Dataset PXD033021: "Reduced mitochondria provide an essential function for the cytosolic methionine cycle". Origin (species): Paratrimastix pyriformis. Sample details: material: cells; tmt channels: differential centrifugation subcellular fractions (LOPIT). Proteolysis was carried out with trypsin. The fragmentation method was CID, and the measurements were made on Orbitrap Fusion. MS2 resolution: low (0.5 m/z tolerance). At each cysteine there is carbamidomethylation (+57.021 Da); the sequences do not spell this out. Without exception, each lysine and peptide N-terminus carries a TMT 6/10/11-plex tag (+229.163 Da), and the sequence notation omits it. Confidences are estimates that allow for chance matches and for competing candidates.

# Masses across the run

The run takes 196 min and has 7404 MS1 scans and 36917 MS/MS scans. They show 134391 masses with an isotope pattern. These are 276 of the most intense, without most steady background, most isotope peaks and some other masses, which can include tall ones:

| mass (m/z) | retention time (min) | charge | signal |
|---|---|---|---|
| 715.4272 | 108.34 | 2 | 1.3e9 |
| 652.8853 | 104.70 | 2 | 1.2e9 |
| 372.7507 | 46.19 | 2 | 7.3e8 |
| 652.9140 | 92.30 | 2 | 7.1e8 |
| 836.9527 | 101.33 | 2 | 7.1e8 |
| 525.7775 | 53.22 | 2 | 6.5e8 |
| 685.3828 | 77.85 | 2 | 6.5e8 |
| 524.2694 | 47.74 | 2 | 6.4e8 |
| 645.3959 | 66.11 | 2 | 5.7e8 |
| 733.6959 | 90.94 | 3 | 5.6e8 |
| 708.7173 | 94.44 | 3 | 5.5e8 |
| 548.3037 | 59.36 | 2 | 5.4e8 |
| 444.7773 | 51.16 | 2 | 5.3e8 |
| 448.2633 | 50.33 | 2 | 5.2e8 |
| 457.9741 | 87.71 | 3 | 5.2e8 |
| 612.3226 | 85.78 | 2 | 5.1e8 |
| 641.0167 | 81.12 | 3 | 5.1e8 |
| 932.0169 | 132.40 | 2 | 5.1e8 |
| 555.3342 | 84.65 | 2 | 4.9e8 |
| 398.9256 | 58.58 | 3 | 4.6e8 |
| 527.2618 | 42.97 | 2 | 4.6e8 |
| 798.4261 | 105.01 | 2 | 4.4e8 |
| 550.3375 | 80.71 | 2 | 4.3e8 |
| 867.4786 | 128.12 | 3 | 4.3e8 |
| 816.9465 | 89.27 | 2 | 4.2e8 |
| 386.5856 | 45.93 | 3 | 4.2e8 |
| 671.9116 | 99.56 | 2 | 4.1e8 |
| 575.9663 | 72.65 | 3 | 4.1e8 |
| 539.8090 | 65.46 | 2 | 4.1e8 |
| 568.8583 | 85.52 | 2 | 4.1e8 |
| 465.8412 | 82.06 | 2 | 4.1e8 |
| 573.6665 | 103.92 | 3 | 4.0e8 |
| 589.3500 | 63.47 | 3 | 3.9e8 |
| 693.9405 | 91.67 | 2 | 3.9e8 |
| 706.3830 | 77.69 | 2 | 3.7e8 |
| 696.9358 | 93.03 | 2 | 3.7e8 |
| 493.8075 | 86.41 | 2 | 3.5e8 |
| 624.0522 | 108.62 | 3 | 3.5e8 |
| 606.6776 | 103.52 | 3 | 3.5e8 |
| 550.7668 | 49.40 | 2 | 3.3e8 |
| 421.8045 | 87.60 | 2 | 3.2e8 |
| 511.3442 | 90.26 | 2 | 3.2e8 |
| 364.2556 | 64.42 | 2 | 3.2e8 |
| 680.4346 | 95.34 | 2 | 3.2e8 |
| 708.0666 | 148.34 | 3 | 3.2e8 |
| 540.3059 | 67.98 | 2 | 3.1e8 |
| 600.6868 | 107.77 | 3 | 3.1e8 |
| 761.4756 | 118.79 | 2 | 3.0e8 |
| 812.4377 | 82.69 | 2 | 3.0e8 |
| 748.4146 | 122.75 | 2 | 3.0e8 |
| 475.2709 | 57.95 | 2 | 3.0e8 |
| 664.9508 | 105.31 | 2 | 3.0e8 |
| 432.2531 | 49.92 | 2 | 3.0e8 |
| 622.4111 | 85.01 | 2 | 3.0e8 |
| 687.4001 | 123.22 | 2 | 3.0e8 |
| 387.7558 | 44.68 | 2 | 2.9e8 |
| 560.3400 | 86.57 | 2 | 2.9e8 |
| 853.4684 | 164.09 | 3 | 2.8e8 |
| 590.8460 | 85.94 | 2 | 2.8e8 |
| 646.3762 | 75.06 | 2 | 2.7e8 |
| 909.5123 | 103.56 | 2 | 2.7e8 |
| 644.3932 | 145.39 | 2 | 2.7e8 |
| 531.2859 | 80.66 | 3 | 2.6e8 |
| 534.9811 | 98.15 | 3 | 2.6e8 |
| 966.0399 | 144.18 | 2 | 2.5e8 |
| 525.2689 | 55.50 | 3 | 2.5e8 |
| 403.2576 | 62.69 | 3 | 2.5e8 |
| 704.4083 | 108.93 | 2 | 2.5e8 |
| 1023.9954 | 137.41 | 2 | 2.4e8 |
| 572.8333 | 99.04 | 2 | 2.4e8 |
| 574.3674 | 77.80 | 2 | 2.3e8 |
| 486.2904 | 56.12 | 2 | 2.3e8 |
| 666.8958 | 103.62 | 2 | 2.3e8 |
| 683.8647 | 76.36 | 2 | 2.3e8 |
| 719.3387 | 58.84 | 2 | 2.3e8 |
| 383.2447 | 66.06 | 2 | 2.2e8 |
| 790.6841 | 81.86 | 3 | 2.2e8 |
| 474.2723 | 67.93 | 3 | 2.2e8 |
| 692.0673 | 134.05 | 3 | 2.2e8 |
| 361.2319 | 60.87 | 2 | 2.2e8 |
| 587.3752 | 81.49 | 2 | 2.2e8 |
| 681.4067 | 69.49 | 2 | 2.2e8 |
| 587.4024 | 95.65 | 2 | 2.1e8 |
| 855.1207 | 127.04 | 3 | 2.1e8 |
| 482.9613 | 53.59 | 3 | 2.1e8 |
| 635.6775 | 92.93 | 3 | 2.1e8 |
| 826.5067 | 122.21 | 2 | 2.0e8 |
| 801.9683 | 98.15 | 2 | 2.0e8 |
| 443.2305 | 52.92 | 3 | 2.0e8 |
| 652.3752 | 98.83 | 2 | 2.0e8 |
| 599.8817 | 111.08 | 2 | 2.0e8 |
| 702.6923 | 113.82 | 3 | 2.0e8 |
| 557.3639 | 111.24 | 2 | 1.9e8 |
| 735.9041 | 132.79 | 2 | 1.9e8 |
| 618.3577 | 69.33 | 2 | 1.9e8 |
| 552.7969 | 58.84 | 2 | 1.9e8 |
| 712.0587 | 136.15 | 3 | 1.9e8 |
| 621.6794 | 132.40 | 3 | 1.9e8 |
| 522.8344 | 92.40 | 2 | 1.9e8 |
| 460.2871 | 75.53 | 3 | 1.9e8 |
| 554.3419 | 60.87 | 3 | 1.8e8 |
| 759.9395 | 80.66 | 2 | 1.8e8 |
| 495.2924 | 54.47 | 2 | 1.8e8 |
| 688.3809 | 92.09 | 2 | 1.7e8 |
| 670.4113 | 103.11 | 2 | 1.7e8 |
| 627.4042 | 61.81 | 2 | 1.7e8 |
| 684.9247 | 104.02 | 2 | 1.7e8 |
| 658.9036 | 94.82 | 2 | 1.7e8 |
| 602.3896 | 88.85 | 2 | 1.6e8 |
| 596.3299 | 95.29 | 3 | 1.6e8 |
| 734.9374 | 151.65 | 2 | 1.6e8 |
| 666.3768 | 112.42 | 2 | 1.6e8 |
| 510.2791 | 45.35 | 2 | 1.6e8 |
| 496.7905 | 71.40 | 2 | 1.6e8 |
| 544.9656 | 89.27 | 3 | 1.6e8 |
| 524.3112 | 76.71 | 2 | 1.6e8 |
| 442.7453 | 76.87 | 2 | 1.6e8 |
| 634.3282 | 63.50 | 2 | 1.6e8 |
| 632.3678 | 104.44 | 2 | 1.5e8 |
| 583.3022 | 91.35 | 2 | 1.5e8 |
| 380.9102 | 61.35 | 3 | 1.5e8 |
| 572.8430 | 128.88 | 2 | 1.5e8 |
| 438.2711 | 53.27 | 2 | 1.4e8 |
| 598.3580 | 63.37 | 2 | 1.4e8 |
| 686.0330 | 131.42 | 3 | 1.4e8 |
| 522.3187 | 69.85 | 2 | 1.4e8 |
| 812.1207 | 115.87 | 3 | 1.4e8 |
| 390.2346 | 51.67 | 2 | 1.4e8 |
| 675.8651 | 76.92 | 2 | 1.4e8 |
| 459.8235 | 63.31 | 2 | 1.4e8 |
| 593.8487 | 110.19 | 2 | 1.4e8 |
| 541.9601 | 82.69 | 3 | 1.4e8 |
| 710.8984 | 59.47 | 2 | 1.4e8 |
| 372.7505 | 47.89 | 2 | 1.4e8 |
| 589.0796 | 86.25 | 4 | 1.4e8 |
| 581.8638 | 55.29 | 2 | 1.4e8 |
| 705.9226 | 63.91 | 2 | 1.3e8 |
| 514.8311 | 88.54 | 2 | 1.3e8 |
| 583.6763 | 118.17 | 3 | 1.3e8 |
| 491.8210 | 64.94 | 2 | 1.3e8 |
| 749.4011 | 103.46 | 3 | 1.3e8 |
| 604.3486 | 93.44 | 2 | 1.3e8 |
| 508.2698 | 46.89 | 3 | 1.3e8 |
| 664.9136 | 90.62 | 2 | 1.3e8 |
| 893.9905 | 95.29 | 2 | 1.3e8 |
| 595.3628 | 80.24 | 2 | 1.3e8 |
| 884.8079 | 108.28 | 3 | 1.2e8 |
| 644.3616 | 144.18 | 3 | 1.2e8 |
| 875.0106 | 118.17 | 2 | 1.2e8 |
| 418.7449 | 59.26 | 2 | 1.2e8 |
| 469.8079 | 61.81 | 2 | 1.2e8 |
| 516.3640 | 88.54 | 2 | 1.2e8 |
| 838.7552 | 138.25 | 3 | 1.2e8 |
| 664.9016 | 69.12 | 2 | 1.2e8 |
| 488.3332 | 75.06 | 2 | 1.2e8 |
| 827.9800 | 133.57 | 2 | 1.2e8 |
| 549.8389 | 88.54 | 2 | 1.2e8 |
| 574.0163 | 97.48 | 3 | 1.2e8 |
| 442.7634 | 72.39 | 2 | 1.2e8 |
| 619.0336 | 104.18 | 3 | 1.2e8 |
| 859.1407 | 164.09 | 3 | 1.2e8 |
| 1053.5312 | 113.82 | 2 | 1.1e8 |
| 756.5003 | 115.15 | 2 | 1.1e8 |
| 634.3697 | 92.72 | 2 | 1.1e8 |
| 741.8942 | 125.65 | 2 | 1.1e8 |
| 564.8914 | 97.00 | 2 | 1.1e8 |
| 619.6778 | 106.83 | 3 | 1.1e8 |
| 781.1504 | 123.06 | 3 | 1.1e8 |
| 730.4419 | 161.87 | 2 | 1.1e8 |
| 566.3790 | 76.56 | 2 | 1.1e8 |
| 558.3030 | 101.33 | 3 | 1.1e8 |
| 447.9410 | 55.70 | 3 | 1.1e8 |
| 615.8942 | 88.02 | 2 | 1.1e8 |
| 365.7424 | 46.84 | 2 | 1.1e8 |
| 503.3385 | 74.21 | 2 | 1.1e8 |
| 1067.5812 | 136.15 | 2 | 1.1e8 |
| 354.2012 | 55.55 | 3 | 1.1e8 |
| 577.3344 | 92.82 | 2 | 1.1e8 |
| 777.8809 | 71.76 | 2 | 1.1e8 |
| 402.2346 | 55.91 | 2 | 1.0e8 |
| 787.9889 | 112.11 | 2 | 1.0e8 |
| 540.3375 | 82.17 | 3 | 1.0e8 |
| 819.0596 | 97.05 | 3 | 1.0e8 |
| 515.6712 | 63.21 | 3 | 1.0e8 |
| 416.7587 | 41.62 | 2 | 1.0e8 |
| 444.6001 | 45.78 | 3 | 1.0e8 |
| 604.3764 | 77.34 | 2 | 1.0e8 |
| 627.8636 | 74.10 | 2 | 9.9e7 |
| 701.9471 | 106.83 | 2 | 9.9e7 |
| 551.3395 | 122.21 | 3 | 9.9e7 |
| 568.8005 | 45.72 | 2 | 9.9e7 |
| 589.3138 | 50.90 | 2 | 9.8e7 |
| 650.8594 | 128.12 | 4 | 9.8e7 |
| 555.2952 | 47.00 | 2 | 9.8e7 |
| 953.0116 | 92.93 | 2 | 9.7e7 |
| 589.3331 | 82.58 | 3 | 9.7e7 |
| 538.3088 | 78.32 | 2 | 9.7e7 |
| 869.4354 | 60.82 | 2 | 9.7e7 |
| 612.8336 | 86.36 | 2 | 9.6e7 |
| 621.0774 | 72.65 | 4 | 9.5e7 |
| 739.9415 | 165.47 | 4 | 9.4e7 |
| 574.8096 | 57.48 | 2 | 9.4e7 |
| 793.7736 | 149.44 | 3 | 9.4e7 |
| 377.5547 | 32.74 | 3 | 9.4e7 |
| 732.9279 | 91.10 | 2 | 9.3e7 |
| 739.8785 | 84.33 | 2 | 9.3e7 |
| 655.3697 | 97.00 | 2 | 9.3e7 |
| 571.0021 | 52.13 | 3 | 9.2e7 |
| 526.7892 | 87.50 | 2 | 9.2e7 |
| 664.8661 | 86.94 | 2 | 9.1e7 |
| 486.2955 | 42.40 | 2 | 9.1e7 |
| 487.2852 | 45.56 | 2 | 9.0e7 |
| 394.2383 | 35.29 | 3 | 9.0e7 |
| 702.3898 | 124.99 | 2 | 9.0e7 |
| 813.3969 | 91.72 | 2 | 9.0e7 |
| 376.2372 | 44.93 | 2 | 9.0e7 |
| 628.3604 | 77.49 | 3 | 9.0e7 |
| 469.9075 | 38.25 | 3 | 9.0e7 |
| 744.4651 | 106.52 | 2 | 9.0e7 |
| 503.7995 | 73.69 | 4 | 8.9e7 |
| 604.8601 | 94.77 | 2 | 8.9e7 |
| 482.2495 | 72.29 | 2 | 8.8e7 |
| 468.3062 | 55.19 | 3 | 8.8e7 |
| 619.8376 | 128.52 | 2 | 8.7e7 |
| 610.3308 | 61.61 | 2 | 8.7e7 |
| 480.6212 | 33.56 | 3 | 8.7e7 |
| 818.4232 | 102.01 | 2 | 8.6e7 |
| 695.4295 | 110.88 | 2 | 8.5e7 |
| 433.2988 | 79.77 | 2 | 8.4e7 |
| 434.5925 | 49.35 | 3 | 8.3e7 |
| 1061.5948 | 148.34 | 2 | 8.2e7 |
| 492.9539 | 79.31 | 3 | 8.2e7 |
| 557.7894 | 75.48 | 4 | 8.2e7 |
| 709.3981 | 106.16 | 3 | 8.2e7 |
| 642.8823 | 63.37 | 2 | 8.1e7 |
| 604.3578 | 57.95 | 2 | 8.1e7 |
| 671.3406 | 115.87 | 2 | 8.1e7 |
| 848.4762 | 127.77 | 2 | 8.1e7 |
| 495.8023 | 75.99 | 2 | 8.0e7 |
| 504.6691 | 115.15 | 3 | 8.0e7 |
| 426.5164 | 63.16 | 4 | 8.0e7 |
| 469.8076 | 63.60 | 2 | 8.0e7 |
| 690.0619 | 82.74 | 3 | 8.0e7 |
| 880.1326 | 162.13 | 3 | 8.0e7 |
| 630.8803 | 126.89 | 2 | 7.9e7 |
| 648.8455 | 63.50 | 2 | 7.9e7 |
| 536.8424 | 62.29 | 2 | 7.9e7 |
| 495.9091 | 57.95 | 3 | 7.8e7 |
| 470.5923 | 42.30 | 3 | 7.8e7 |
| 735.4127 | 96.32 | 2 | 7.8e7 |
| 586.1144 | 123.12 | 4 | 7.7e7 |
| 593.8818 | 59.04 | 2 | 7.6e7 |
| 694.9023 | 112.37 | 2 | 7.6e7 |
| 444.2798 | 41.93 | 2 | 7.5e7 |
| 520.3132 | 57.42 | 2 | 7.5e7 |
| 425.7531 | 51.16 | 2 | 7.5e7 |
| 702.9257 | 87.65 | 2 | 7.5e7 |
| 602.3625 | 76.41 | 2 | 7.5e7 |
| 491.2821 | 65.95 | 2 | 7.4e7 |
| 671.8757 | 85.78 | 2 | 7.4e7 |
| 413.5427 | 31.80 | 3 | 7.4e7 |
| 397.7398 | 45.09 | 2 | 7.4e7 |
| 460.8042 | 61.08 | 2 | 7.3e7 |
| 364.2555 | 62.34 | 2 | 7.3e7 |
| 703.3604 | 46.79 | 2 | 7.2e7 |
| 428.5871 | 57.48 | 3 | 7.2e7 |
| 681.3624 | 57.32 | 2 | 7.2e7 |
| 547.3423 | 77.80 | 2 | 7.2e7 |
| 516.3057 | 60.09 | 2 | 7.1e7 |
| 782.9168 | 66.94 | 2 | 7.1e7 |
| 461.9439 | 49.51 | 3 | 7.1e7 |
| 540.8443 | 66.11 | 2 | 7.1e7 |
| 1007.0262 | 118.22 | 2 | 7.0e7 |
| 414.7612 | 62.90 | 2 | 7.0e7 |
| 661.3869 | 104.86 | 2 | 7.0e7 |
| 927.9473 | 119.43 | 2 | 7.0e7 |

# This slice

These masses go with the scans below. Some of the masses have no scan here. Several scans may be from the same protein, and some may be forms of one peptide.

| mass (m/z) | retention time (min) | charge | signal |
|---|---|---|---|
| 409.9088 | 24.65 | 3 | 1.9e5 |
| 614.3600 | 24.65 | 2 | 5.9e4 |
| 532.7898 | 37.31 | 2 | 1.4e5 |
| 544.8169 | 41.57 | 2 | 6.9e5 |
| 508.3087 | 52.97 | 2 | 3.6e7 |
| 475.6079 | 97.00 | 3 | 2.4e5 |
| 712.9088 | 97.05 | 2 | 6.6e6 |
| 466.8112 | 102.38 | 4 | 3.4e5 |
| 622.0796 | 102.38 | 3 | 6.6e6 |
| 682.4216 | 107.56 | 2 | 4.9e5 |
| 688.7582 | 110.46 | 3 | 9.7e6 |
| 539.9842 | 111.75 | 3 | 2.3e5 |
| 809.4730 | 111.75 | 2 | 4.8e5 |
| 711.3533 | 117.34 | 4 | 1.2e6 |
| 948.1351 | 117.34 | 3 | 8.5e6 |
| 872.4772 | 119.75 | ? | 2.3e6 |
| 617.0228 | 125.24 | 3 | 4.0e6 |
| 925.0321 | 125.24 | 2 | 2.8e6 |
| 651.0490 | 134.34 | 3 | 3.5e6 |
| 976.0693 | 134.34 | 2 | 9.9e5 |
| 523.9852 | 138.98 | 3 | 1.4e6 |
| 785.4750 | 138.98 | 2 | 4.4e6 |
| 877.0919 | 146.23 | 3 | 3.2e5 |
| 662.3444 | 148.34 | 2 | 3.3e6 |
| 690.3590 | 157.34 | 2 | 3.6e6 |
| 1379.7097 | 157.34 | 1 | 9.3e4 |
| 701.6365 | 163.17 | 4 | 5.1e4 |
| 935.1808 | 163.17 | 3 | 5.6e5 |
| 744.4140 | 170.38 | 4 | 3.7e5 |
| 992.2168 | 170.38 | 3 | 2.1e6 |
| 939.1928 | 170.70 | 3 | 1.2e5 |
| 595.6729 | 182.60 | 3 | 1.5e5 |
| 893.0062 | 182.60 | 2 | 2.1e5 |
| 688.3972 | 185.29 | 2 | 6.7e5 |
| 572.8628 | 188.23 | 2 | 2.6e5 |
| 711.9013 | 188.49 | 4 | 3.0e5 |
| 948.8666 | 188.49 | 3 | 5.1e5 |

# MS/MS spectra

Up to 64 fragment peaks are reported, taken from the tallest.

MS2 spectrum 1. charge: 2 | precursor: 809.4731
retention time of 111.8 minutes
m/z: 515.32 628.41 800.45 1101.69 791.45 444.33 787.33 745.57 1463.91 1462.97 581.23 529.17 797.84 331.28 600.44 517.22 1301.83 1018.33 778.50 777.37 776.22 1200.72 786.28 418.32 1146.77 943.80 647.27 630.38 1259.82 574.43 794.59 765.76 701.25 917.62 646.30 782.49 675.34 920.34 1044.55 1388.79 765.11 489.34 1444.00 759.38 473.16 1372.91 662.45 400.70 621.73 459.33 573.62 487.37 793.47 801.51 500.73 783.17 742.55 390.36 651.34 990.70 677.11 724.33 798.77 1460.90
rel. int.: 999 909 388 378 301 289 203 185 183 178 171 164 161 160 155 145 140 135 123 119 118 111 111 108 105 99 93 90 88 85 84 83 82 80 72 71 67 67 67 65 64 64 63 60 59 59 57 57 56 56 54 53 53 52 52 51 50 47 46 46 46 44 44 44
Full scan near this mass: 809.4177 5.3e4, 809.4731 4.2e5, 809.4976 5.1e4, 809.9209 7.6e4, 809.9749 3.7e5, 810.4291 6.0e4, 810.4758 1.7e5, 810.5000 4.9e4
What each peak is: parent-H2O^2 = 800.45 | y11 = 1101.69 | y6 = 600.44 | y13 = 1301.83 | y12 = 1200.72 | b2 = 418.32 | b10 = 1146.77 | y9 = 943.80 | b11 = 1259.82 | b4 = 574.43 | b7 = 917.62 | b5 = 675.34 | y10 = 1044.55 | a3 = 489.34 | b13 = 1444.00 | b12 = 1372.91 | a2 = 390.36 | y13^2 = 651.34 | a8 = 990.70
Ranked matches:
#1 STVGTEITGALLAR - firm

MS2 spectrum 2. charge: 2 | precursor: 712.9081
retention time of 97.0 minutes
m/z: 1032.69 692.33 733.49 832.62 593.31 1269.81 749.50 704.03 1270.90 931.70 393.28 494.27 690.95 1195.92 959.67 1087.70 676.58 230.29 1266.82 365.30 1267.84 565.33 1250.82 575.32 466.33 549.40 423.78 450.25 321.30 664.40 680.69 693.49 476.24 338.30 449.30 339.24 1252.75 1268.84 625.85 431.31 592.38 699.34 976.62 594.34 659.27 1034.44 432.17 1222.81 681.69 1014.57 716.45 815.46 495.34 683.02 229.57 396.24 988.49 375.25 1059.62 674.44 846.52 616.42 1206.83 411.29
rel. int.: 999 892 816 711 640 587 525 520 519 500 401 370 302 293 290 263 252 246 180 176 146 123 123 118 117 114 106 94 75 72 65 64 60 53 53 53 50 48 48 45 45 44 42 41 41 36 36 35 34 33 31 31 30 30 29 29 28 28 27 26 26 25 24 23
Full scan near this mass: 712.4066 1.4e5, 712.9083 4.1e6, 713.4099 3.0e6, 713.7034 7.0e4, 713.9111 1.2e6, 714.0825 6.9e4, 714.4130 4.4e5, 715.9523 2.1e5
What each peak is: y9 = 1032.69 | b4 = 692.33 | y6 = 733.49 | y7 = 832.62 | b3 = 593.31 | b5 = 749.50 | parent-H2O^2 = 704.03 | y8 = 931.70 | b1 = 393.28 | b2 = 494.27 | b7 = 959.67 | b8 = 1087.70 | y5 = 676.58 | a1 = 365.30 | a3 = 565.33 | b9 = 1250.82 | b3-H2O = 575.32 | y3 or a2 = 466.33 | y2-NH3 = 321.30 | b4 isotope = 693.49 | y2 = 338.30 | y3-NH3 = 449.30 | b3 isotope = 594.34 | a9 = 1222.81 | y9-H2O = 1014.57 | y6-NH3 = 716.45 | y7-NH3 = 815.46 | b2 isotope = 495.34 | b4-H2O = 674.44 | b6 = 846.52
Ranked matches:
#1 YTVVGPLQYR - firm

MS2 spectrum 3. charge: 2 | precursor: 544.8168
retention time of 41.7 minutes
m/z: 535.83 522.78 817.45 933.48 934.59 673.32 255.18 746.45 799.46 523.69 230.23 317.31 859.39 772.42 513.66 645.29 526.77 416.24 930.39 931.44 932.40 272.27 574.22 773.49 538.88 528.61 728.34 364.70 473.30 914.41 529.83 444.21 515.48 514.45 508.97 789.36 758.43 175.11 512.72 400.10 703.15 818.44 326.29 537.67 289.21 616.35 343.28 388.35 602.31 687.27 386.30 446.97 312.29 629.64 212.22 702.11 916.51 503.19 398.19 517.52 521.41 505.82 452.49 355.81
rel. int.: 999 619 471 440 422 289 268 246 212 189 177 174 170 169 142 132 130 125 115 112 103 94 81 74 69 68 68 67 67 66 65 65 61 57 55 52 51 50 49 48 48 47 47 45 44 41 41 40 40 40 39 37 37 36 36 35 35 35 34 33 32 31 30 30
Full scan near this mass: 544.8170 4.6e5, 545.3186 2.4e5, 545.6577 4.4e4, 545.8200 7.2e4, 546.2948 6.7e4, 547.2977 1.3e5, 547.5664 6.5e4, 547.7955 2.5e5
What each peak is: parent-H2O^2 = 535.83 | b7 = 817.45 | y7 = 673.32 | y2-NH3 = 255.18 | b6 = 746.45 | b7-H2O = 799.46 | b1 = 317.31 | y8 = 772.42 | b5 = 645.29 | b2 = 416.24 | y2 = 272.27 | b4 = 574.22 | y8 isotope = 773.49 | b6-H2O = 728.34 | b3 = 473.30 | b8 = 914.41 | y4 = 444.21 | y1 = 175.11 | b7 isotope = 818.44 | a1 = 289.21 | y6 = 616.35 | y3 = 343.28 | a2 = 388.35 | b2-H2O = 398.19
Ranked matches:
#1 SVGTATAPR - firm

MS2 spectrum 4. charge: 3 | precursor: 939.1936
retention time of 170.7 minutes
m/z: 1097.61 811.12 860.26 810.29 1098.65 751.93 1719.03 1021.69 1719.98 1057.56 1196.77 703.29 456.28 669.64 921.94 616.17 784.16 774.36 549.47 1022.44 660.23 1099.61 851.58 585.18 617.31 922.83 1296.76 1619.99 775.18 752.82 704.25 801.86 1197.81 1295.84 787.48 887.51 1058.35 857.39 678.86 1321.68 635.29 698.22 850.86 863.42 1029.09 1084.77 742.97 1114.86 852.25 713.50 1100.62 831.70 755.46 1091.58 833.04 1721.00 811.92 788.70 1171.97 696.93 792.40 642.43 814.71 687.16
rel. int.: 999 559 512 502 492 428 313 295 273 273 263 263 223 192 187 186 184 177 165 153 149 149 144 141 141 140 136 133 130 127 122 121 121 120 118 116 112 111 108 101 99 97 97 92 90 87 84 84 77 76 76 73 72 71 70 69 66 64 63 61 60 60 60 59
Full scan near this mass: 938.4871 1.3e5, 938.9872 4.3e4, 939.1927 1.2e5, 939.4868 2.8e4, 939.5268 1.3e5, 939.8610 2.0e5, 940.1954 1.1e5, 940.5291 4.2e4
What each peak is: y10 = 1097.61 | b16^2 = 860.26 | b15^2 = 810.29 | y10 isotope = 1098.65 | b14-H2O^2 = 751.93 | b16 = 1719.03 | b19^2 = 1021.69 | b16 isotope = 1719.98 | b20^2 = 1057.56 | y11 = 1196.77 | y6 = 703.29 | y4 or b2 = 456.28 | y5 = 616.17 | y7 = 774.36 | y10^2 = 549.47 | b15 = 1619.99 | y6 isotope = 704.25 | y11 isotope = 1197.81 | y12 = 1295.84 | y8 = 887.51 | y16-H2O^2 = 857.39 | b25^2 = 1321.68 | b5 = 755.46 | b21-H2O^2 = 1091.58
Ranked matches:
#1 LLEIGGGTGGTTSFVVPLLASCPALR - good

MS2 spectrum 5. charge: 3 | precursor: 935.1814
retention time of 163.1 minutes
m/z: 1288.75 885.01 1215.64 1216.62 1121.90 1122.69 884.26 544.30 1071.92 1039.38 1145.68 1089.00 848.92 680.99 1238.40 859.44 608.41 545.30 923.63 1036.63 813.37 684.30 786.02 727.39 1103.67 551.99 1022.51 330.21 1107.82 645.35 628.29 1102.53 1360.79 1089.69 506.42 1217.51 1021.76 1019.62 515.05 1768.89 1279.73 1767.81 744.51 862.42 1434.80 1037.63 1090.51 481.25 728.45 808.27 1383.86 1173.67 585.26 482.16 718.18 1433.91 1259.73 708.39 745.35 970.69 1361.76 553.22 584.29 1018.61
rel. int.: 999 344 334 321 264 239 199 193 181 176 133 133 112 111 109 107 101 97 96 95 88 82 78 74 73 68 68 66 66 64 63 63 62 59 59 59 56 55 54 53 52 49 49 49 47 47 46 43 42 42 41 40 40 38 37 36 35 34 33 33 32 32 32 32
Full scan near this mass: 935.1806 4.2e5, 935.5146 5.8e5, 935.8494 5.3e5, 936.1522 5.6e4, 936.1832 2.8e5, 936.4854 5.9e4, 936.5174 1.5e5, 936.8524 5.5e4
What each peak is: b9 = 1215.64 | b9 isotope = 1216.62 | b15^2 = 884.26 | b18^2 = 1039.38 | b19^2 = 1089.00 | b14^2 = 848.92 | b9^2 = 608.41 | y10 = 1036.63 | b6 = 813.37 | b5 = 684.30 | y7 = 727.39 | y11 = 1107.82 | y6 = 628.29 | b8 = 1102.53 | y11-H2O = 1089.69 | y10-NH3 = 1019.62 | y5 = 515.05 | b15 isotope = 1768.89 | b15 = 1767.81 | y10 isotope = 1037.63 | y11-H2O isotope = 1090.51 | y7 isotope = 728.45 | b11 = 1383.86 | b21^2 = 1173.67 | b4 = 585.26 | y10-H2O = 1018.61
Ranked matches:
#1 GAQVVECELPAGQQAPLVVLGQTPL - firm

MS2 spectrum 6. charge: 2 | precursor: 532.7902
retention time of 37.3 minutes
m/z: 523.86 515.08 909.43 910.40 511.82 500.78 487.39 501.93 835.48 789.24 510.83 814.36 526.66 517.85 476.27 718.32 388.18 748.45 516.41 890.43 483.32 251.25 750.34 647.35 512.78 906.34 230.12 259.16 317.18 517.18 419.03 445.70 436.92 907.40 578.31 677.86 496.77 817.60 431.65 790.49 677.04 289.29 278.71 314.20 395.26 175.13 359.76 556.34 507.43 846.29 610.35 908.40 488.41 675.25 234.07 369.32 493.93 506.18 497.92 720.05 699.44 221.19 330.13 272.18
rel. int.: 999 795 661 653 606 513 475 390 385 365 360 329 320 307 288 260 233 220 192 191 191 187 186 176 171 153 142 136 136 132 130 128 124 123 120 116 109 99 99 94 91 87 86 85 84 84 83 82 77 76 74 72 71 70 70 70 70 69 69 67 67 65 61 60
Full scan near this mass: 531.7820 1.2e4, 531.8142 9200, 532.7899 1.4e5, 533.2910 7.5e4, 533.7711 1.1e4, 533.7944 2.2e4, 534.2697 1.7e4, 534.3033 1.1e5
What each peak is: parent-H2O^2 = 523.86 | b3 = 487.39 | b6 = 789.24 | b5 = 718.32 | b2 = 388.18 | y7 = 748.45 | b7 = 890.43 | b4 = 647.35 | y2-NH3 = 259.16 | b1 = 317.18 | y5 = 578.31 | y1 = 175.13 | b3 isotope = 488.41
Ranked matches:
#1 SAVCAATR - firm

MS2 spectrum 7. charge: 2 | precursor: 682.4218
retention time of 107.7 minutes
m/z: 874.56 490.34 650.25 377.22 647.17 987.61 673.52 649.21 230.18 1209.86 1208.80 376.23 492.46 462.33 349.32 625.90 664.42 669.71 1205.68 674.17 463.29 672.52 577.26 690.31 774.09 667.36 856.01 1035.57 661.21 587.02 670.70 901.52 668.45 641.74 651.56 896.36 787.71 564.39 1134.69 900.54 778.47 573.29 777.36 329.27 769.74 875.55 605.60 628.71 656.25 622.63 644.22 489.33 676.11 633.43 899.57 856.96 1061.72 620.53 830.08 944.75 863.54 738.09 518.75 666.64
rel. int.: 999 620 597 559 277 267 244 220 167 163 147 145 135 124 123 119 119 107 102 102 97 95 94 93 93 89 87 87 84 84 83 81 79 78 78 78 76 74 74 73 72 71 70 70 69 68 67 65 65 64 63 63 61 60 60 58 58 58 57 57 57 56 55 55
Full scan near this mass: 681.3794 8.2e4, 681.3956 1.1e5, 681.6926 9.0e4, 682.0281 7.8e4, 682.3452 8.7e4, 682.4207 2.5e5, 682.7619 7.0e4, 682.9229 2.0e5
What each peak is: y6 = 874.56 | b2 = 490.34 | b1 = 377.22 | y7 = 987.61 | parent-H2O^2 = 673.52 | y1 = 376.23 | a2 = 462.33 | a1 = 349.32 | y2 = 463.29 | y3 = 577.26 | y4 = 690.31 | b6 = 901.52 | y5 = 777.36 | y6 isotope = 875.55
Ranked matches:
#1 FLPSLNSK - firm

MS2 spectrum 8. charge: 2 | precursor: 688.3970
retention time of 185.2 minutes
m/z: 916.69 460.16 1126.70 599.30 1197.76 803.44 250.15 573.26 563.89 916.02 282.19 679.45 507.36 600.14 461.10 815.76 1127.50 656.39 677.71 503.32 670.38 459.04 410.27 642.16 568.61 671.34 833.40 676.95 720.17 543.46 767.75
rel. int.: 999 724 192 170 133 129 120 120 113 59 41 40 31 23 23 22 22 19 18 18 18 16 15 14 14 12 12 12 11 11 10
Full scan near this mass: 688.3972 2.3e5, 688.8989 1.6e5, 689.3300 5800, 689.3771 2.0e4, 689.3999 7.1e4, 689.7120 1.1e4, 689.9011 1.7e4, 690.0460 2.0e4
What each peak is: b6 = 916.69 | y4 = 460.16 | b8 = 1126.70 | b9 = 1197.76 | b5 = 803.44 | y2 = 250.15 | y5 = 573.26 | parent-H2O^2 = 679.45 | y4 isotope = 461.10 | b4 = 656.39
Ranked matches:
#1 ALELFLPIAC - firm

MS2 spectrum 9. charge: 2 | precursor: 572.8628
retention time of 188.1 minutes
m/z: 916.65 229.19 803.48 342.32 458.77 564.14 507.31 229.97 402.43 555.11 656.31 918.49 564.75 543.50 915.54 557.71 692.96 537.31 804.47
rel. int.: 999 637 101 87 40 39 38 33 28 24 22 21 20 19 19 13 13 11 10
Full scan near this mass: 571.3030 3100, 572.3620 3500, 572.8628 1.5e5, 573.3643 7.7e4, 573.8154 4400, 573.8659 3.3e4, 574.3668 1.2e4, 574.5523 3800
Against scan 8, the neutral mass is about 231.07 Da lighter. Recurring here: scan 8's b5 and b6. Moved by the same mass: scan 8's y4 to 229.19 (y2 here), y5 to 342.32 (y3 here).
What each peak is: b6 = 916.65 | y2 = 229.19 | b5 = 803.48 | y3 = 342.32 | parent-H2O^2 = 564.14 | b5 isotope = 804.47
Ranked matches:
#1 ALELFLPI - firm

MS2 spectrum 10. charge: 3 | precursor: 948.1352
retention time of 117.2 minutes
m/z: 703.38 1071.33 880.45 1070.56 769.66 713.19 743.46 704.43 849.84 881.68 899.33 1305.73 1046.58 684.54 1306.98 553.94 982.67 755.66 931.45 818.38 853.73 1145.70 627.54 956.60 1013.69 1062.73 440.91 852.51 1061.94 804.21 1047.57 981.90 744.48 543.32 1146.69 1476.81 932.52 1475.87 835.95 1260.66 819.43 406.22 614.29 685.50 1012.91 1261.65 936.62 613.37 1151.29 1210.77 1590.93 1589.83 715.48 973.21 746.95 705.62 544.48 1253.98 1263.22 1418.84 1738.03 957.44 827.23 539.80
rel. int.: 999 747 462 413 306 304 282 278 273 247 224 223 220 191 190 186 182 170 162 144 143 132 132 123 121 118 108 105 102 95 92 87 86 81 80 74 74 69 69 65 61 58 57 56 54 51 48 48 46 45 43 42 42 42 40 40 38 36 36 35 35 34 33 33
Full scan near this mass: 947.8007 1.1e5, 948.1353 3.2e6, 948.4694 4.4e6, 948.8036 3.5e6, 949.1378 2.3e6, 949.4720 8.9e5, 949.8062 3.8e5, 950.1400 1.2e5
What each peak is: y7 = 703.38 | b6 = 880.45 | b17^2 = 1070.56 | b12^2 = 769.66 | b11^2 = 713.19 | b5 = 743.46 | y7 isotope = 704.43 | b13^2 = 849.84 | b14^2 = 899.33 | y12 = 1305.73 | y10 = 1046.58 | b10^2 = 684.54 | b8^2 = 553.94 | y9 = 931.45 | y8 = 818.38 | y11 = 1145.70 | b9^2 = 627.54 | b15^2 = 956.60 | b6^2 = 440.91 | a6 = 852.51 | y10 isotope = 1047.57 | y18^2 = 981.90 | b5 isotope = 744.48 | b3 = 543.32 | y11 isotope = 1146.69 | y14 isotope = 1476.81 | y9 isotope = 932.52 | y14 = 1475.87 | y8 isotope = 819.43 | y4 = 406.22 | b4 = 614.29 | b16^2 = 1012.91 | y15 isotope = 1590.93 | y15 = 1589.83 | a5 = 715.48 | b3 isotope = 544.48 | y13 = 1418.84
Ranked matches:
#1 AIEAEHPEFNGLCVDLDPTVSGSR - firm

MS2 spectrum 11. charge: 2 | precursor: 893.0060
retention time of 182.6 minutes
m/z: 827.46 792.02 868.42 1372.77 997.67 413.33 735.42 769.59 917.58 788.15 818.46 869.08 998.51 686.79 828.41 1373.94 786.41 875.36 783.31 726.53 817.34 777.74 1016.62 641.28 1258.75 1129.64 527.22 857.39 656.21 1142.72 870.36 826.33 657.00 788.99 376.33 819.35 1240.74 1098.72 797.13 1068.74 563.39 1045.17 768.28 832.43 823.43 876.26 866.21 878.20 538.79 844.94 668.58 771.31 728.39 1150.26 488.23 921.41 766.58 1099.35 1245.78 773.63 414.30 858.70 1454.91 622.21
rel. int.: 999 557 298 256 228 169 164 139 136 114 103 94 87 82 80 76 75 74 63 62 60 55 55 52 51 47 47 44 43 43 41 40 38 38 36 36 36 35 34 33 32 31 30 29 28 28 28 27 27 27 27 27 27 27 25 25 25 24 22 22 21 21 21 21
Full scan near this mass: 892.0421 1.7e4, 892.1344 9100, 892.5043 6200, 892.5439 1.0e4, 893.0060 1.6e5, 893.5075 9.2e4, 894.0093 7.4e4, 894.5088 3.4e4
What each peak is: b6 = 868.42 | b10 = 1372.77 | b7 = 997.67 | y4 = 413.33 | b5 = 769.59 | y8 = 917.58 | b10 isotope = 1373.94 | y9 = 1016.62 | b9 = 1258.75 | y10 = 1129.64 | b9-H2O = 1240.74 | b8 = 1098.72 | b2 = 414.30
Ranked matches:
#1 LAEILVETCNPLAL - firm

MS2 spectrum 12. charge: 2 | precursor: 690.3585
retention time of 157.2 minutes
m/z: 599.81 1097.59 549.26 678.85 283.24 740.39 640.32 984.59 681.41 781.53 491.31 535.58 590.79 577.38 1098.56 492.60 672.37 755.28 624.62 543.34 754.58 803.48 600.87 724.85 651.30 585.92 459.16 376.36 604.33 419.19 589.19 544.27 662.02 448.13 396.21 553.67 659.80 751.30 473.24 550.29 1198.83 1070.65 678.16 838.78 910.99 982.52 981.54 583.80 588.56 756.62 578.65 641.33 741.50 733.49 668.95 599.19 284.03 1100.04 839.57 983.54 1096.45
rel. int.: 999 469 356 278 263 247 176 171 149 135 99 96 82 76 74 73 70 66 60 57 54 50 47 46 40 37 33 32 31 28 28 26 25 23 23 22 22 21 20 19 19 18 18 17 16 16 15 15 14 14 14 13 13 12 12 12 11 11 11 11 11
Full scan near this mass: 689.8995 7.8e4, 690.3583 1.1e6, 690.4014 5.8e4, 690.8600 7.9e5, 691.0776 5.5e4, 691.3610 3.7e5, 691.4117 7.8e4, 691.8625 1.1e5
What each peak is: b7 = 1097.59 | a3 = 549.26 | y2 = 283.24 | b4 = 740.39 | y5 = 640.32 | b6 = 984.59 | parent-H2O^2 = 681.41 | b3 = 577.38 | b7 isotope = 1098.56 | y4 = 543.34 | y6 = 803.48 | y4 isotope = 544.27 | y3 = 396.21 | y5 isotope = 641.33 | b4 isotope = 741.50
Ranked matches:
#1 FAEYPFITY - firm

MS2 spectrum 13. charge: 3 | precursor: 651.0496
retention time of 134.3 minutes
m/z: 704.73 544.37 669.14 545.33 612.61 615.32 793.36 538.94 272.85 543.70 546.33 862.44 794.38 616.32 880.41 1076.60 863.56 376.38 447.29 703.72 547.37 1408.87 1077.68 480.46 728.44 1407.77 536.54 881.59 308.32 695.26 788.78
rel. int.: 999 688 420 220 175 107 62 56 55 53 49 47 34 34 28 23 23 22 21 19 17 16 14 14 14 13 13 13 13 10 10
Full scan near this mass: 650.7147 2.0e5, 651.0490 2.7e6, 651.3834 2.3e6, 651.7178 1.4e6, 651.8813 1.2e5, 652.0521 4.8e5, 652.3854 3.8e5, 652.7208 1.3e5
What each peak is: b11^2 = 704.73 | y3 = 544.37 | b10^2 = 669.14 | y3 isotope = 545.33 | b9^2 = 612.61 | y4 = 615.32 | b5 = 793.36 | b8^2 = 538.94 | y3^2 = 272.85 | b6-H2O = 862.44 | b5 isotope = 794.38 | y4 isotope = 616.32 | b6 = 880.41 | b8 = 1076.60 | b6-H2O isotope = 863.56 | y1 = 376.38 | y2 = 447.29 | b8 isotope = 1077.68 | y5 = 728.44 | b11 = 1407.77 | b6 isotope = 881.59
Ranked matches:
#1 TFTDVSPVFLAPAK - firm

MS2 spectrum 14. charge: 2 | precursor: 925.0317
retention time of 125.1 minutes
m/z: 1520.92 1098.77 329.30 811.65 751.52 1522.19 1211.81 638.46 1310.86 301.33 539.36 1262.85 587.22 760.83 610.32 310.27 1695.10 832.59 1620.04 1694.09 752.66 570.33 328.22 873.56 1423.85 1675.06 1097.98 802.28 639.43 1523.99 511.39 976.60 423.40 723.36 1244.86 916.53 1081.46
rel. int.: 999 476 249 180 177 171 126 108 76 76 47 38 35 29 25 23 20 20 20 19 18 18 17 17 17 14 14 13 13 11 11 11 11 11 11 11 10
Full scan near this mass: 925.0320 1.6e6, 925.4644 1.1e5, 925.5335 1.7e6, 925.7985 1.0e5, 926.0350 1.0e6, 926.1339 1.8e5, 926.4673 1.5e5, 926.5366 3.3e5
What each peak is: y13 = 1520.92 | y9 = 1098.77 | b1 = 329.30 | b5 = 751.52 | y10 = 1211.81 | b4 = 638.46 | y11 = 1310.86 | a1 = 301.33 | b3 = 539.36 | b10 = 1262.85 | y4 = 587.22 | y13^2 = 760.83 | a4 = 610.32 | b5 isotope = 752.66 | b13 = 1675.06 | b4 isotope = 639.43 | b10-H2O = 1244.86
Ranked matches:
#1 VPIVIPQASQPWER - firm

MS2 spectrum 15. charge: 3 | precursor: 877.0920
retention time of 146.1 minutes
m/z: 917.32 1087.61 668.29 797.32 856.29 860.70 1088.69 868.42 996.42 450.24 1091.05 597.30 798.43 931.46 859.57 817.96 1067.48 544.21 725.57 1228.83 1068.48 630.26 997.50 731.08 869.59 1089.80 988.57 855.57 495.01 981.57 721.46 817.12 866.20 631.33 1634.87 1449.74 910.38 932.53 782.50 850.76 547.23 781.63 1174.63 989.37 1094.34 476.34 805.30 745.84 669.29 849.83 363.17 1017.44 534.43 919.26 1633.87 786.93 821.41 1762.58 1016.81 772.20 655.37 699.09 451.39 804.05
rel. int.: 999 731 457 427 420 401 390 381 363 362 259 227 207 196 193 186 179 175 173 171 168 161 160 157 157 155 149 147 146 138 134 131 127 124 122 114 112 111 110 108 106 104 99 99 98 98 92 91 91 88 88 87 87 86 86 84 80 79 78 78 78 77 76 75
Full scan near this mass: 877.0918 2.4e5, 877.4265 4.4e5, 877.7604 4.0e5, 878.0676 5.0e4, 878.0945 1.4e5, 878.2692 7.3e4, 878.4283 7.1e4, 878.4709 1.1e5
What each peak is: b15^2 = 917.32 | b8 = 1087.61 | y5 = 668.29 | y6 = 797.32 | b8 isotope = 1088.69 | y7 = 868.42 | y8 = 996.42 | y3 = 450.24 | y4 = 597.30 | y6 isotope = 798.43 | b6 = 931.46 | y9 = 1067.48 | b11^2 = 725.57 | b3 = 630.26 | y8 isotope = 997.50 | y7 isotope = 869.59 | b7 = 988.57 | b16^2 = 981.57 | b11 = 1449.74 | b6 isotope = 932.53 | b9 = 1174.63 | b7 isotope = 989.37 | y5 isotope = 669.29 | y15^2 = 849.83 | b17^2 = 1017.44 | y9^2 = 534.43 | b13 = 1633.87 | y14^2 = 821.41 | y13^2 = 772.20 | y3 isotope = 451.39
Ranked matches:
#1 WTITEAGVSCDLAQAEAM[+15.9949]FQR - firm

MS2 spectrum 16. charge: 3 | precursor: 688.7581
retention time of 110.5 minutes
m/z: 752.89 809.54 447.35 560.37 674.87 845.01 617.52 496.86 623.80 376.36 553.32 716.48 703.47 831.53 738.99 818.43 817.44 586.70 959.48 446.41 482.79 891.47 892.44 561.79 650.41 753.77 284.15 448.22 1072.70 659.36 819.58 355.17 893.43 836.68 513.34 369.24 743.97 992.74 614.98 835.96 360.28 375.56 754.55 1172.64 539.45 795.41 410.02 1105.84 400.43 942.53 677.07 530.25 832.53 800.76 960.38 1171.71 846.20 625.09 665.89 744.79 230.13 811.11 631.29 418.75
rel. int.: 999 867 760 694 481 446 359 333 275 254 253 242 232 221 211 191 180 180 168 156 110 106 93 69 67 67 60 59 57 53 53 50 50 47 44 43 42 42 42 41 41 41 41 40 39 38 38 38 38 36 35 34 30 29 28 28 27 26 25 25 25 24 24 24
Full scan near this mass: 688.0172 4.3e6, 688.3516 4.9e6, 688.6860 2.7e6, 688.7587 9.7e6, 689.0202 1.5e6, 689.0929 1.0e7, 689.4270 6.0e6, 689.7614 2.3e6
What each peak is: b13^2 = 752.89 | b14^2 = 809.54 | y2 = 447.35 | y3 = 560.37 | b11^2 = 674.87 | b15^2 = 845.01 | b10^2 = 617.52 | b8^2 = 496.86 | y1 = 376.36 | b9^2 = 553.32 | y5 = 716.48 | b12^2 = 703.47 | y6 = 831.53 | b6-H2O = 818.43 | y9^2 = 586.70 | y7 = 959.48 | b4 = 650.41 | y2 isotope = 448.22 | y8 = 1072.70 | y4 = 659.36 | b6-H2O isotope = 819.58 | b3 = 513.34 | b5^2 = 369.24 | b13-H2O^2 = 743.97 | b8 = 992.74 | y10^2 = 614.98 | y7-NH3 = 942.53 | y6 isotope = 832.53 | y7 isotope = 960.38 | y9 = 1171.71 | b6^2 = 418.75
Ranked matches:
#1 GIIHSVGVLQDGVLAK - firm

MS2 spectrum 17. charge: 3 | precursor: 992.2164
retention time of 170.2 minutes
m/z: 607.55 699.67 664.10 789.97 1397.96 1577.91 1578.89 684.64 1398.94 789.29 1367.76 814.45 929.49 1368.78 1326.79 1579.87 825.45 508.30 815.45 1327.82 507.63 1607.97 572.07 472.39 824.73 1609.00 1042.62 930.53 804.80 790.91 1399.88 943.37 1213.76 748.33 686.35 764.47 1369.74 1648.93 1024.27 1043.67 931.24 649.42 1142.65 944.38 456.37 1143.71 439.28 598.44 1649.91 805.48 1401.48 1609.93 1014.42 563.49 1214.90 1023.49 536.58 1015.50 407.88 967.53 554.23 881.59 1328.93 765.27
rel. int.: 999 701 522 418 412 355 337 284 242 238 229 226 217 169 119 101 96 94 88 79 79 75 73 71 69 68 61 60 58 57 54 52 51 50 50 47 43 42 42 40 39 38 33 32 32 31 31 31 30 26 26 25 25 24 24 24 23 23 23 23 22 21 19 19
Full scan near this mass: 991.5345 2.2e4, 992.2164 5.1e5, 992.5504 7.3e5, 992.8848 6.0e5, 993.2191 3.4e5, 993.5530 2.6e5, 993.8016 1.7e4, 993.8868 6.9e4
What each peak is: b9^2 = 607.55 | b11^2 = 699.67 | b10^2 = 664.10 | b11 = 1397.96 | y14 = 1577.91 | y14 isotope = 1578.89 | y12^2 = 684.64 | b11 isotope = 1398.94 | y14^2 = 789.29 | y12 = 1367.76 | y7 = 814.45 | y8 = 929.49 | y12 isotope = 1368.78 | b10 = 1326.79 | y7 isotope = 815.45 | b10 isotope = 1327.82 | b13 = 1607.97 | b13 isotope = 1609.00 | y9 = 1042.62 | y8 isotope = 930.53 | b9 = 1213.76 | b4 = 686.35 | y15 = 1648.93 | y9 isotope = 1043.67 | b8 = 1142.65 | b2 = 456.37 | y15 isotope = 1649.91 | b9 isotope = 1214.90 | y16^2 = 881.59
Ranked matches:
#1 LLTEQEAQALAPLPDLLDPQETIAR - firm

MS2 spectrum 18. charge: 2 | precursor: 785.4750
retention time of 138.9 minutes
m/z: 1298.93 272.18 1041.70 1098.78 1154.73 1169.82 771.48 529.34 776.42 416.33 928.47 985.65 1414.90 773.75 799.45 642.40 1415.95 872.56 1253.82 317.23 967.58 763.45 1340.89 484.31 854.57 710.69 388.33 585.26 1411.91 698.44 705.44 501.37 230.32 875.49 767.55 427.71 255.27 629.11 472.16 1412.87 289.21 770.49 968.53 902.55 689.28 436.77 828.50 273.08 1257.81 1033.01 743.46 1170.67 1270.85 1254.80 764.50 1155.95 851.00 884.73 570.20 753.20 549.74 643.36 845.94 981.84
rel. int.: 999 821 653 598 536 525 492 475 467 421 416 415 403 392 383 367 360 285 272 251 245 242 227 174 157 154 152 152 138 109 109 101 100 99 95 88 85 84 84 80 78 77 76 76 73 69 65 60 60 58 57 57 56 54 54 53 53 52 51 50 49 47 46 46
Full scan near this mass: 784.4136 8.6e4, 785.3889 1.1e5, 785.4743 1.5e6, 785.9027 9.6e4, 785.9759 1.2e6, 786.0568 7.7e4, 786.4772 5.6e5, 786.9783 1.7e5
What each peak is: b10 = 1298.93 | y2 = 272.18 | y9 = 1041.70 | b8 = 1098.78 | y10 = 1154.73 | b9 = 1169.82 | b5 = 771.48 | b3 = 529.34 | parent-H2O^2 = 776.42 | b2 = 416.33 | y8 = 928.47 | b7 = 985.65 | y7 = 799.45 | b4 = 642.40 | b6 = 872.56 | y11 = 1253.82 | b1 = 317.23 | b7-H2O = 967.58 | b6-H2O = 854.57 | a2 = 388.33 | y5 = 585.26 | y6 = 698.44 | a3 = 501.37 | y2-NH3 = 255.27 | y4 = 472.16 | a1 = 289.21 | b7-H2O isotope = 968.53 | a5 = 743.46 | b9 isotope = 1170.67 | a10 = 1270.85 | y11 isotope = 1254.80 | b4 isotope = 643.36
Ranked matches:
#1 SVILETLLAEPR - firm

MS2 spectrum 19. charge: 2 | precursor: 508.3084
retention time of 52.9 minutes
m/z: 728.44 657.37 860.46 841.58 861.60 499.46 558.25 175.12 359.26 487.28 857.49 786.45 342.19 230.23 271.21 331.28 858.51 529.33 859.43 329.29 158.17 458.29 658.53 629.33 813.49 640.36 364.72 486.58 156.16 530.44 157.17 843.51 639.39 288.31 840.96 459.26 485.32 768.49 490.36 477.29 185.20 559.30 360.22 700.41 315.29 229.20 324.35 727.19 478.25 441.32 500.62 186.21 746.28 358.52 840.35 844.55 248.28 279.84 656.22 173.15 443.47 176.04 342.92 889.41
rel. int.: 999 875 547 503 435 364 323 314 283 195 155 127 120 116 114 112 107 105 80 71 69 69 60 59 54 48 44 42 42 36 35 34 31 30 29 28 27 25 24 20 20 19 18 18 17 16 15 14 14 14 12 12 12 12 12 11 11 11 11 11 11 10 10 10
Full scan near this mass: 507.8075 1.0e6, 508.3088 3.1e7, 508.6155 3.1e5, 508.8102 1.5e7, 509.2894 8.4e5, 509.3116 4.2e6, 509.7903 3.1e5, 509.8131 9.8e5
What each peak is: b5 = 728.44 | y6 = 657.37 | b6 = 841.58 | parent-H2O^2 = 499.46 | b3 = 558.25 | y1 = 175.12 | y3 or b1 = 359.26 | b2 = 487.28 | y3-NH3 = 342.19 | y2-NH3 = 271.21 | a1 = 331.28 | y5 = 529.33 | y6^2 = 329.29 | y1-NH3 = 158.17 | y4 = 458.29 | y6 isotope = 658.53 | a4 = 629.33 | a6 = 813.49 | y2 = 288.31 | b3 isotope = 559.30
Ranked matches:
#1 EQAVALR - firm

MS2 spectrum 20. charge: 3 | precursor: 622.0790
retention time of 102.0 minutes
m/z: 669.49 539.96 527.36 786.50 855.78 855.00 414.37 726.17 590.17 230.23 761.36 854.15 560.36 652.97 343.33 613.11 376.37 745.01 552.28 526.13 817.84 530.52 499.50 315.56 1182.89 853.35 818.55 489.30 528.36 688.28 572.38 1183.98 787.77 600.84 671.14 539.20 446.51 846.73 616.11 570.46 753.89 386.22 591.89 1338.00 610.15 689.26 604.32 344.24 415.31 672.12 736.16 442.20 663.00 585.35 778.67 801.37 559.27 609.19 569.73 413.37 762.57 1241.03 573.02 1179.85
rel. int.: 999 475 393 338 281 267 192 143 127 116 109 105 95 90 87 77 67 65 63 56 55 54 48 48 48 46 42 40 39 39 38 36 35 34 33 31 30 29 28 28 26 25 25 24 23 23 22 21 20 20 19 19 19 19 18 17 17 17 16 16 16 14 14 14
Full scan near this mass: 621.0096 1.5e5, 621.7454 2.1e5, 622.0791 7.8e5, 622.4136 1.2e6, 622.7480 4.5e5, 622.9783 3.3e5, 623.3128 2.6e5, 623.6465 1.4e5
What each peak is: y8^2 = 669.49 | b6^2 = 539.96 | b3 = 527.36 | y5 = 786.50 | b2 = 414.37 | y9^2 = 726.17 | y10^2 = 761.36 | y3 = 560.36 | b8^2 = 652.97 | b1 = 343.33 | y1 = 376.37 | b10^2 = 745.01 | a3 = 499.50 | y2 = 489.30 | b3 isotope = 528.36 | y6^2 = 572.38 | y8 = 1338.00 | b2 isotope = 415.31
Ranked matches:
#1 LALPPKPEALK - firm

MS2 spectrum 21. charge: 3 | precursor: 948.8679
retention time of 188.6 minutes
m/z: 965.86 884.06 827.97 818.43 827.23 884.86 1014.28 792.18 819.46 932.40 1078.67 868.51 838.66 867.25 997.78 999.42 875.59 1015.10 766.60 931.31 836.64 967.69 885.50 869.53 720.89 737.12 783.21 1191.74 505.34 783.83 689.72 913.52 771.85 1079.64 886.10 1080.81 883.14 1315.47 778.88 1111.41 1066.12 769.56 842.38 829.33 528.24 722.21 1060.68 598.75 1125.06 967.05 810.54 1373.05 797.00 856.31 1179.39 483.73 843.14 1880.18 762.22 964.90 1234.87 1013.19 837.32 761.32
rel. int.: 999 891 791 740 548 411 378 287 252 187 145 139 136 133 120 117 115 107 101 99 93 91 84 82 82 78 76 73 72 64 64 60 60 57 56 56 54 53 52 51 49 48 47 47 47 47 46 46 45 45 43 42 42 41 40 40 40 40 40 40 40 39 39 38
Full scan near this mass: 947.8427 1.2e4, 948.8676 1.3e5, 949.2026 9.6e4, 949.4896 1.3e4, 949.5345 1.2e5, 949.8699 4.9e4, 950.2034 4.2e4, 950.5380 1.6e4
Against scan 11, the neutral mass is about 1059.58 Da heavier. Recurring here: that scan's b5, b6 and b7.
What each peak is: y6 = 965.86 | b14^2 = 884.06 | y5 = 818.43 | b13^2 = 827.23 | b16^2 = 1014.28 | b12^2 = 792.18 | y5 isotope = 819.46 | y7 = 1078.67 | b6 = 868.51 | b7 = 997.78 | b6 isotope = 869.53 | y11^2 = 737.12 | b12-H2O^2 = 783.21 | y8 = 1191.74 | y2 = 505.34 | y7 isotope = 1079.64 | b5 = 769.56 | y7-H2O = 1060.68 | y6 isotope = 967.05 | b15 = 1880.18
Ranked matches:
#1 LAEILVETCNPLALIFPTDEK - good

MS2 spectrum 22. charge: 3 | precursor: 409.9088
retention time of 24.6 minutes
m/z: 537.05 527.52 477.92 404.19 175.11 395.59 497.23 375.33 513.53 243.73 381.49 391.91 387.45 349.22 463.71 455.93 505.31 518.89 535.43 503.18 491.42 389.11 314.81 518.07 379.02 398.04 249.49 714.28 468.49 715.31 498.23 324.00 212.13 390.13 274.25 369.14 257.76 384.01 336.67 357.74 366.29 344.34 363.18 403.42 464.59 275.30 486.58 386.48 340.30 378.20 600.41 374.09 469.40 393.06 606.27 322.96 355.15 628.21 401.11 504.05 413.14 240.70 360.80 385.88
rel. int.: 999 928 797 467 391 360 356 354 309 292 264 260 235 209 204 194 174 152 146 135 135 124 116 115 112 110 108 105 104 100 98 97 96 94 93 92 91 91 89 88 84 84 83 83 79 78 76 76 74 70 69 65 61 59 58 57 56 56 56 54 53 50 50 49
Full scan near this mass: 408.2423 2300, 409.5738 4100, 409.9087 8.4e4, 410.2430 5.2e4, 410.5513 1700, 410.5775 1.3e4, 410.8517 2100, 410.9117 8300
What each peak is: b7^2 = 527.52 | b6^2 = 477.92 | parent-H2O^3 = 404.19 | y1 = 175.11 | y3 = 375.33 | y4 = 503.18 | y6 = 714.28 | y2 = 274.25 | b2^2 = 257.76 | y6^2 = 357.74 | b4^2 = 363.18 | y4 isotope = 504.05
Ranked matches:
#1 RQPNQTVR - good

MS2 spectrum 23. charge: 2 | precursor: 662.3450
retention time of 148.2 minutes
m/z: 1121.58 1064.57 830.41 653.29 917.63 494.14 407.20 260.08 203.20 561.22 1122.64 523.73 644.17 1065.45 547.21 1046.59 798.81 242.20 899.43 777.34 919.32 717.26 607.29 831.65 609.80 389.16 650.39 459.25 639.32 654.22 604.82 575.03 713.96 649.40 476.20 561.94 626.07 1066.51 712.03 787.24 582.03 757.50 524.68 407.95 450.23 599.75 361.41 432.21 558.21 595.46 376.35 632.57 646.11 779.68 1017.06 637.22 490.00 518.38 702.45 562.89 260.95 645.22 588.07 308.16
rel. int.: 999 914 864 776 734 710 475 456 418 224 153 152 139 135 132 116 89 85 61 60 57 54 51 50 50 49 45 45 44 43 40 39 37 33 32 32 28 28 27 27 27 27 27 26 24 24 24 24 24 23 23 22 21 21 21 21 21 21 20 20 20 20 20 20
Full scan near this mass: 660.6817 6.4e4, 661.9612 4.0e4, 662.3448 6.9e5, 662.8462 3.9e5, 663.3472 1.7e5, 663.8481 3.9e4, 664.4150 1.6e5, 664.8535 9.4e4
What each peak is: b9 = 1121.58 | b8 = 1064.57 | b6 = 830.41 | parent-H2O^2 = 653.29 | b7 = 917.63 | y5 = 494.14 | y4 = 407.20 | y3 = 260.08 | y2 = 203.20 | b9 isotope = 1122.64 | b8 isotope = 1065.45 | b3 = 547.21 | b8-H2O = 1046.59 | y3-H2O = 242.20 | b7-H2O = 899.43 | y8 = 777.34 | b5 = 717.26 | y6 = 607.29 | y4-H2O = 389.16 | y5-H2O = 476.20 | b2 = 432.21
Ranked matches:
#1 MADLGLSFGPS - firm

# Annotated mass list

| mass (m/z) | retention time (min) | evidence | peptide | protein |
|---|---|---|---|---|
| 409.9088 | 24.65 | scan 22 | RQPNQTVR | Narbonolide/10-deoxymethynolide synthase PikA1 (A0ABQ8U9J5) |
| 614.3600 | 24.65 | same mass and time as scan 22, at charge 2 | RQPNQTVR | Narbonolide/10-deoxymethynolide synthase PikA1 (A0ABQ8U9J5) |
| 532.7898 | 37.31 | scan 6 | SAVCAATR | Narbonolide/10-deoxymethynolide synthase PikA1 (A0ABQ8U9J5) |
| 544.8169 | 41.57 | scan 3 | SVGTATAPR | Narbonolide/10-deoxymethynolide synthase PikA1 (A0ABQ8U9J5) |
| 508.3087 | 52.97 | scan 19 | EQAVALR | Narbonolide/10-deoxymethynolide synthase PikA1 (A0ABQ8U9J5) |
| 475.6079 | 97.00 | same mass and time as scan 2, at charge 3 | YTVVGPLQYR | Narbonolide/10-deoxymethynolide synthase PikA1 (A0ABQ8U9J5) |
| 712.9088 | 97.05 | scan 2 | YTVVGPLQYR | Narbonolide/10-deoxymethynolide synthase PikA1 (A0ABQ8U9J5) |
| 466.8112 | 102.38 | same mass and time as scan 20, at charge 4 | LALPPKPEALK | Narbonolide/10-deoxymethynolide synthase PikA1 (A0ABQ8U9J5) |
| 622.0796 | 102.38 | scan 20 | LALPPKPEALK | Narbonolide/10-deoxymethynolide synthase PikA1 (A0ABQ8U9J5) |
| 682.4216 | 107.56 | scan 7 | FLPSLNSK | Narbonolide/10-deoxymethynolide synthase PikA1 (A0ABQ8U9J5) |
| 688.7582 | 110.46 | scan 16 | GIIHSVGVLQDGVLAK | Narbonolide/10-deoxymethynolide synthase PikA1 (A0ABQ8U9J5) |
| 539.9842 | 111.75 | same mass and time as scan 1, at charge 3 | STVGTEITGALLAR | Narbonolide/10-deoxymethynolide synthase PikA1 (A0ABQ8U9J5) |
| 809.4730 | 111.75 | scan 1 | STVGTEITGALLAR | Narbonolide/10-deoxymethynolide synthase PikA1 (A0ABQ8U9J5) |
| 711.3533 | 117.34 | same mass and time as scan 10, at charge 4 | AIEAEHPEFNGLCVDLDPTVSGSR | Narbonolide/10-deoxymethynolide synthase PikA1 (A0ABQ8U9J5) |
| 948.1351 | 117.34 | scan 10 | AIEAEHPEFNGLCVDLDPTVSGSR | Narbonolide/10-deoxymethynolide synthase PikA1 (A0ABQ8U9J5) |
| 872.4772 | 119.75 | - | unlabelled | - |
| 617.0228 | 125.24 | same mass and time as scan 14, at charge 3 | VPIVIPQASQPWER | Narbonolide/10-deoxymethynolide synthase PikA1 (A0ABQ8U9J5) |
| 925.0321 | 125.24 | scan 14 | VPIVIPQASQPWER | Narbonolide/10-deoxymethynolide synthase PikA1 (A0ABQ8U9J5) |
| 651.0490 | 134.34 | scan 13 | TFTDVSPVFLAPAK | Narbonolide/10-deoxymethynolide synthase PikA1 (A0ABQ8U9J5) |
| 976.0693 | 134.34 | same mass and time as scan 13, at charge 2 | TFTDVSPVFLAPAK | Narbonolide/10-deoxymethynolide synthase PikA1 (A0ABQ8U9J5) |
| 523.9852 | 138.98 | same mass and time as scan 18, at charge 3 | SVILETLLAEPR | Narbonolide/10-deoxymethynolide synthase PikA1 (A0ABQ8U9J5) |
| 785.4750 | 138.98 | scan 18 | SVILETLLAEPR | Narbonolide/10-deoxymethynolide synthase PikA1 (A0ABQ8U9J5) |
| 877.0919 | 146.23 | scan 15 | WTITEAGVSCDLAQAEAM[+15.9949]FQR | Narbonolide/10-deoxymethynolide synthase PikA1 (A0ABQ8U9J5) |
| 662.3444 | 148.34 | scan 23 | MADLGLSFGPS | Narbonolide/10-deoxymethynolide synthase PikA1 (A0ABQ8U9J5) |
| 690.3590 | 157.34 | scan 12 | FAEYPFITY | Narbonolide/10-deoxymethynolide synthase PikA1 (A0ABQ8U9J5) |
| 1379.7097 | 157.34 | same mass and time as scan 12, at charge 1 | FAEYPFITY | Narbonolide/10-deoxymethynolide synthase PikA1 (A0ABQ8U9J5) |
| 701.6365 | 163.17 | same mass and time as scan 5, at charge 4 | GAQVVECELPAGQQAPLVVLGQTPL | Narbonolide/10-deoxymethynolide synthase PikA1 (A0ABQ8U9J5) |
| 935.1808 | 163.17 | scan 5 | GAQVVECELPAGQQAPLVVLGQTPL | Narbonolide/10-deoxymethynolide synthase PikA1 (A0ABQ8U9J5) |
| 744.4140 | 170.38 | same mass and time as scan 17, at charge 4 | LLTEQEAQALAPLPDLLDPQETIAR | Narbonolide/10-deoxymethynolide synthase PikA1 (A0ABQ8U9J5) |
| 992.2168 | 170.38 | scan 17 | LLTEQEAQALAPLPDLLDPQETIAR | Narbonolide/10-deoxymethynolide synthase PikA1 (A0ABQ8U9J5) |
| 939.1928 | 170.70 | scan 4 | LLEIGGGTGGTTSFVVPLLASCPALR | Narbonolide/10-deoxymethynolide synthase PikA1 (A0ABQ8U9J5) |
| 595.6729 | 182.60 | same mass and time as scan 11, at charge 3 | LAEILVETCNPLAL | Narbonolide/10-deoxymethynolide synthase PikA1 (A0ABQ8U9J5) |
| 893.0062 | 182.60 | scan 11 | LAEILVETCNPLAL | Narbonolide/10-deoxymethynolide synthase PikA1 (A0ABQ8U9J5) |
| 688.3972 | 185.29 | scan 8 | ALELFLPIAC | Narbonolide/10-deoxymethynolide synthase PikA1 (A0ABQ8U9J5) |
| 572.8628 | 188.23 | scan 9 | ALELFLPI | Narbonolide/10-deoxymethynolide synthase PikA1 (A0ABQ8U9J5) |
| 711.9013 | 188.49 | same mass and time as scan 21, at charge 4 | LAEILVETCNPLALIFPTDEK | Narbonolide/10-deoxymethynolide synthase PikA1 (A0ABQ8U9J5) |
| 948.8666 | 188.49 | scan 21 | LAEILVETCNPLALIFPTDEK | Narbonolide/10-deoxymethynolide synthase PikA1 (A0ABQ8U9J5) |

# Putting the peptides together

- Scans 1, 2, 3, 4, 5, 6, 7, 8, 9, 10, 11, 12, 13, 14, 15, 16, 17, 18, 19, 20, 21, 22 and 23: 23 peptides of Narbonolide/10-deoxymethynolide synthase PikA1 (PAPYR_8948, A0ABQ8U9J5). These scans cover residues 9667-9680, 10051-10058, 10134-10141, 10328-10352, 10367-10377, 10437-10446, 10633-10646, 10674-10703, 10727-10747, 10779-10812, 10818-10831, 10834-10842, 11043-11052, 11135-11159, 11165-11188, 11195-11213, 11225-11235 and 11333-11348 of its 17079 residues.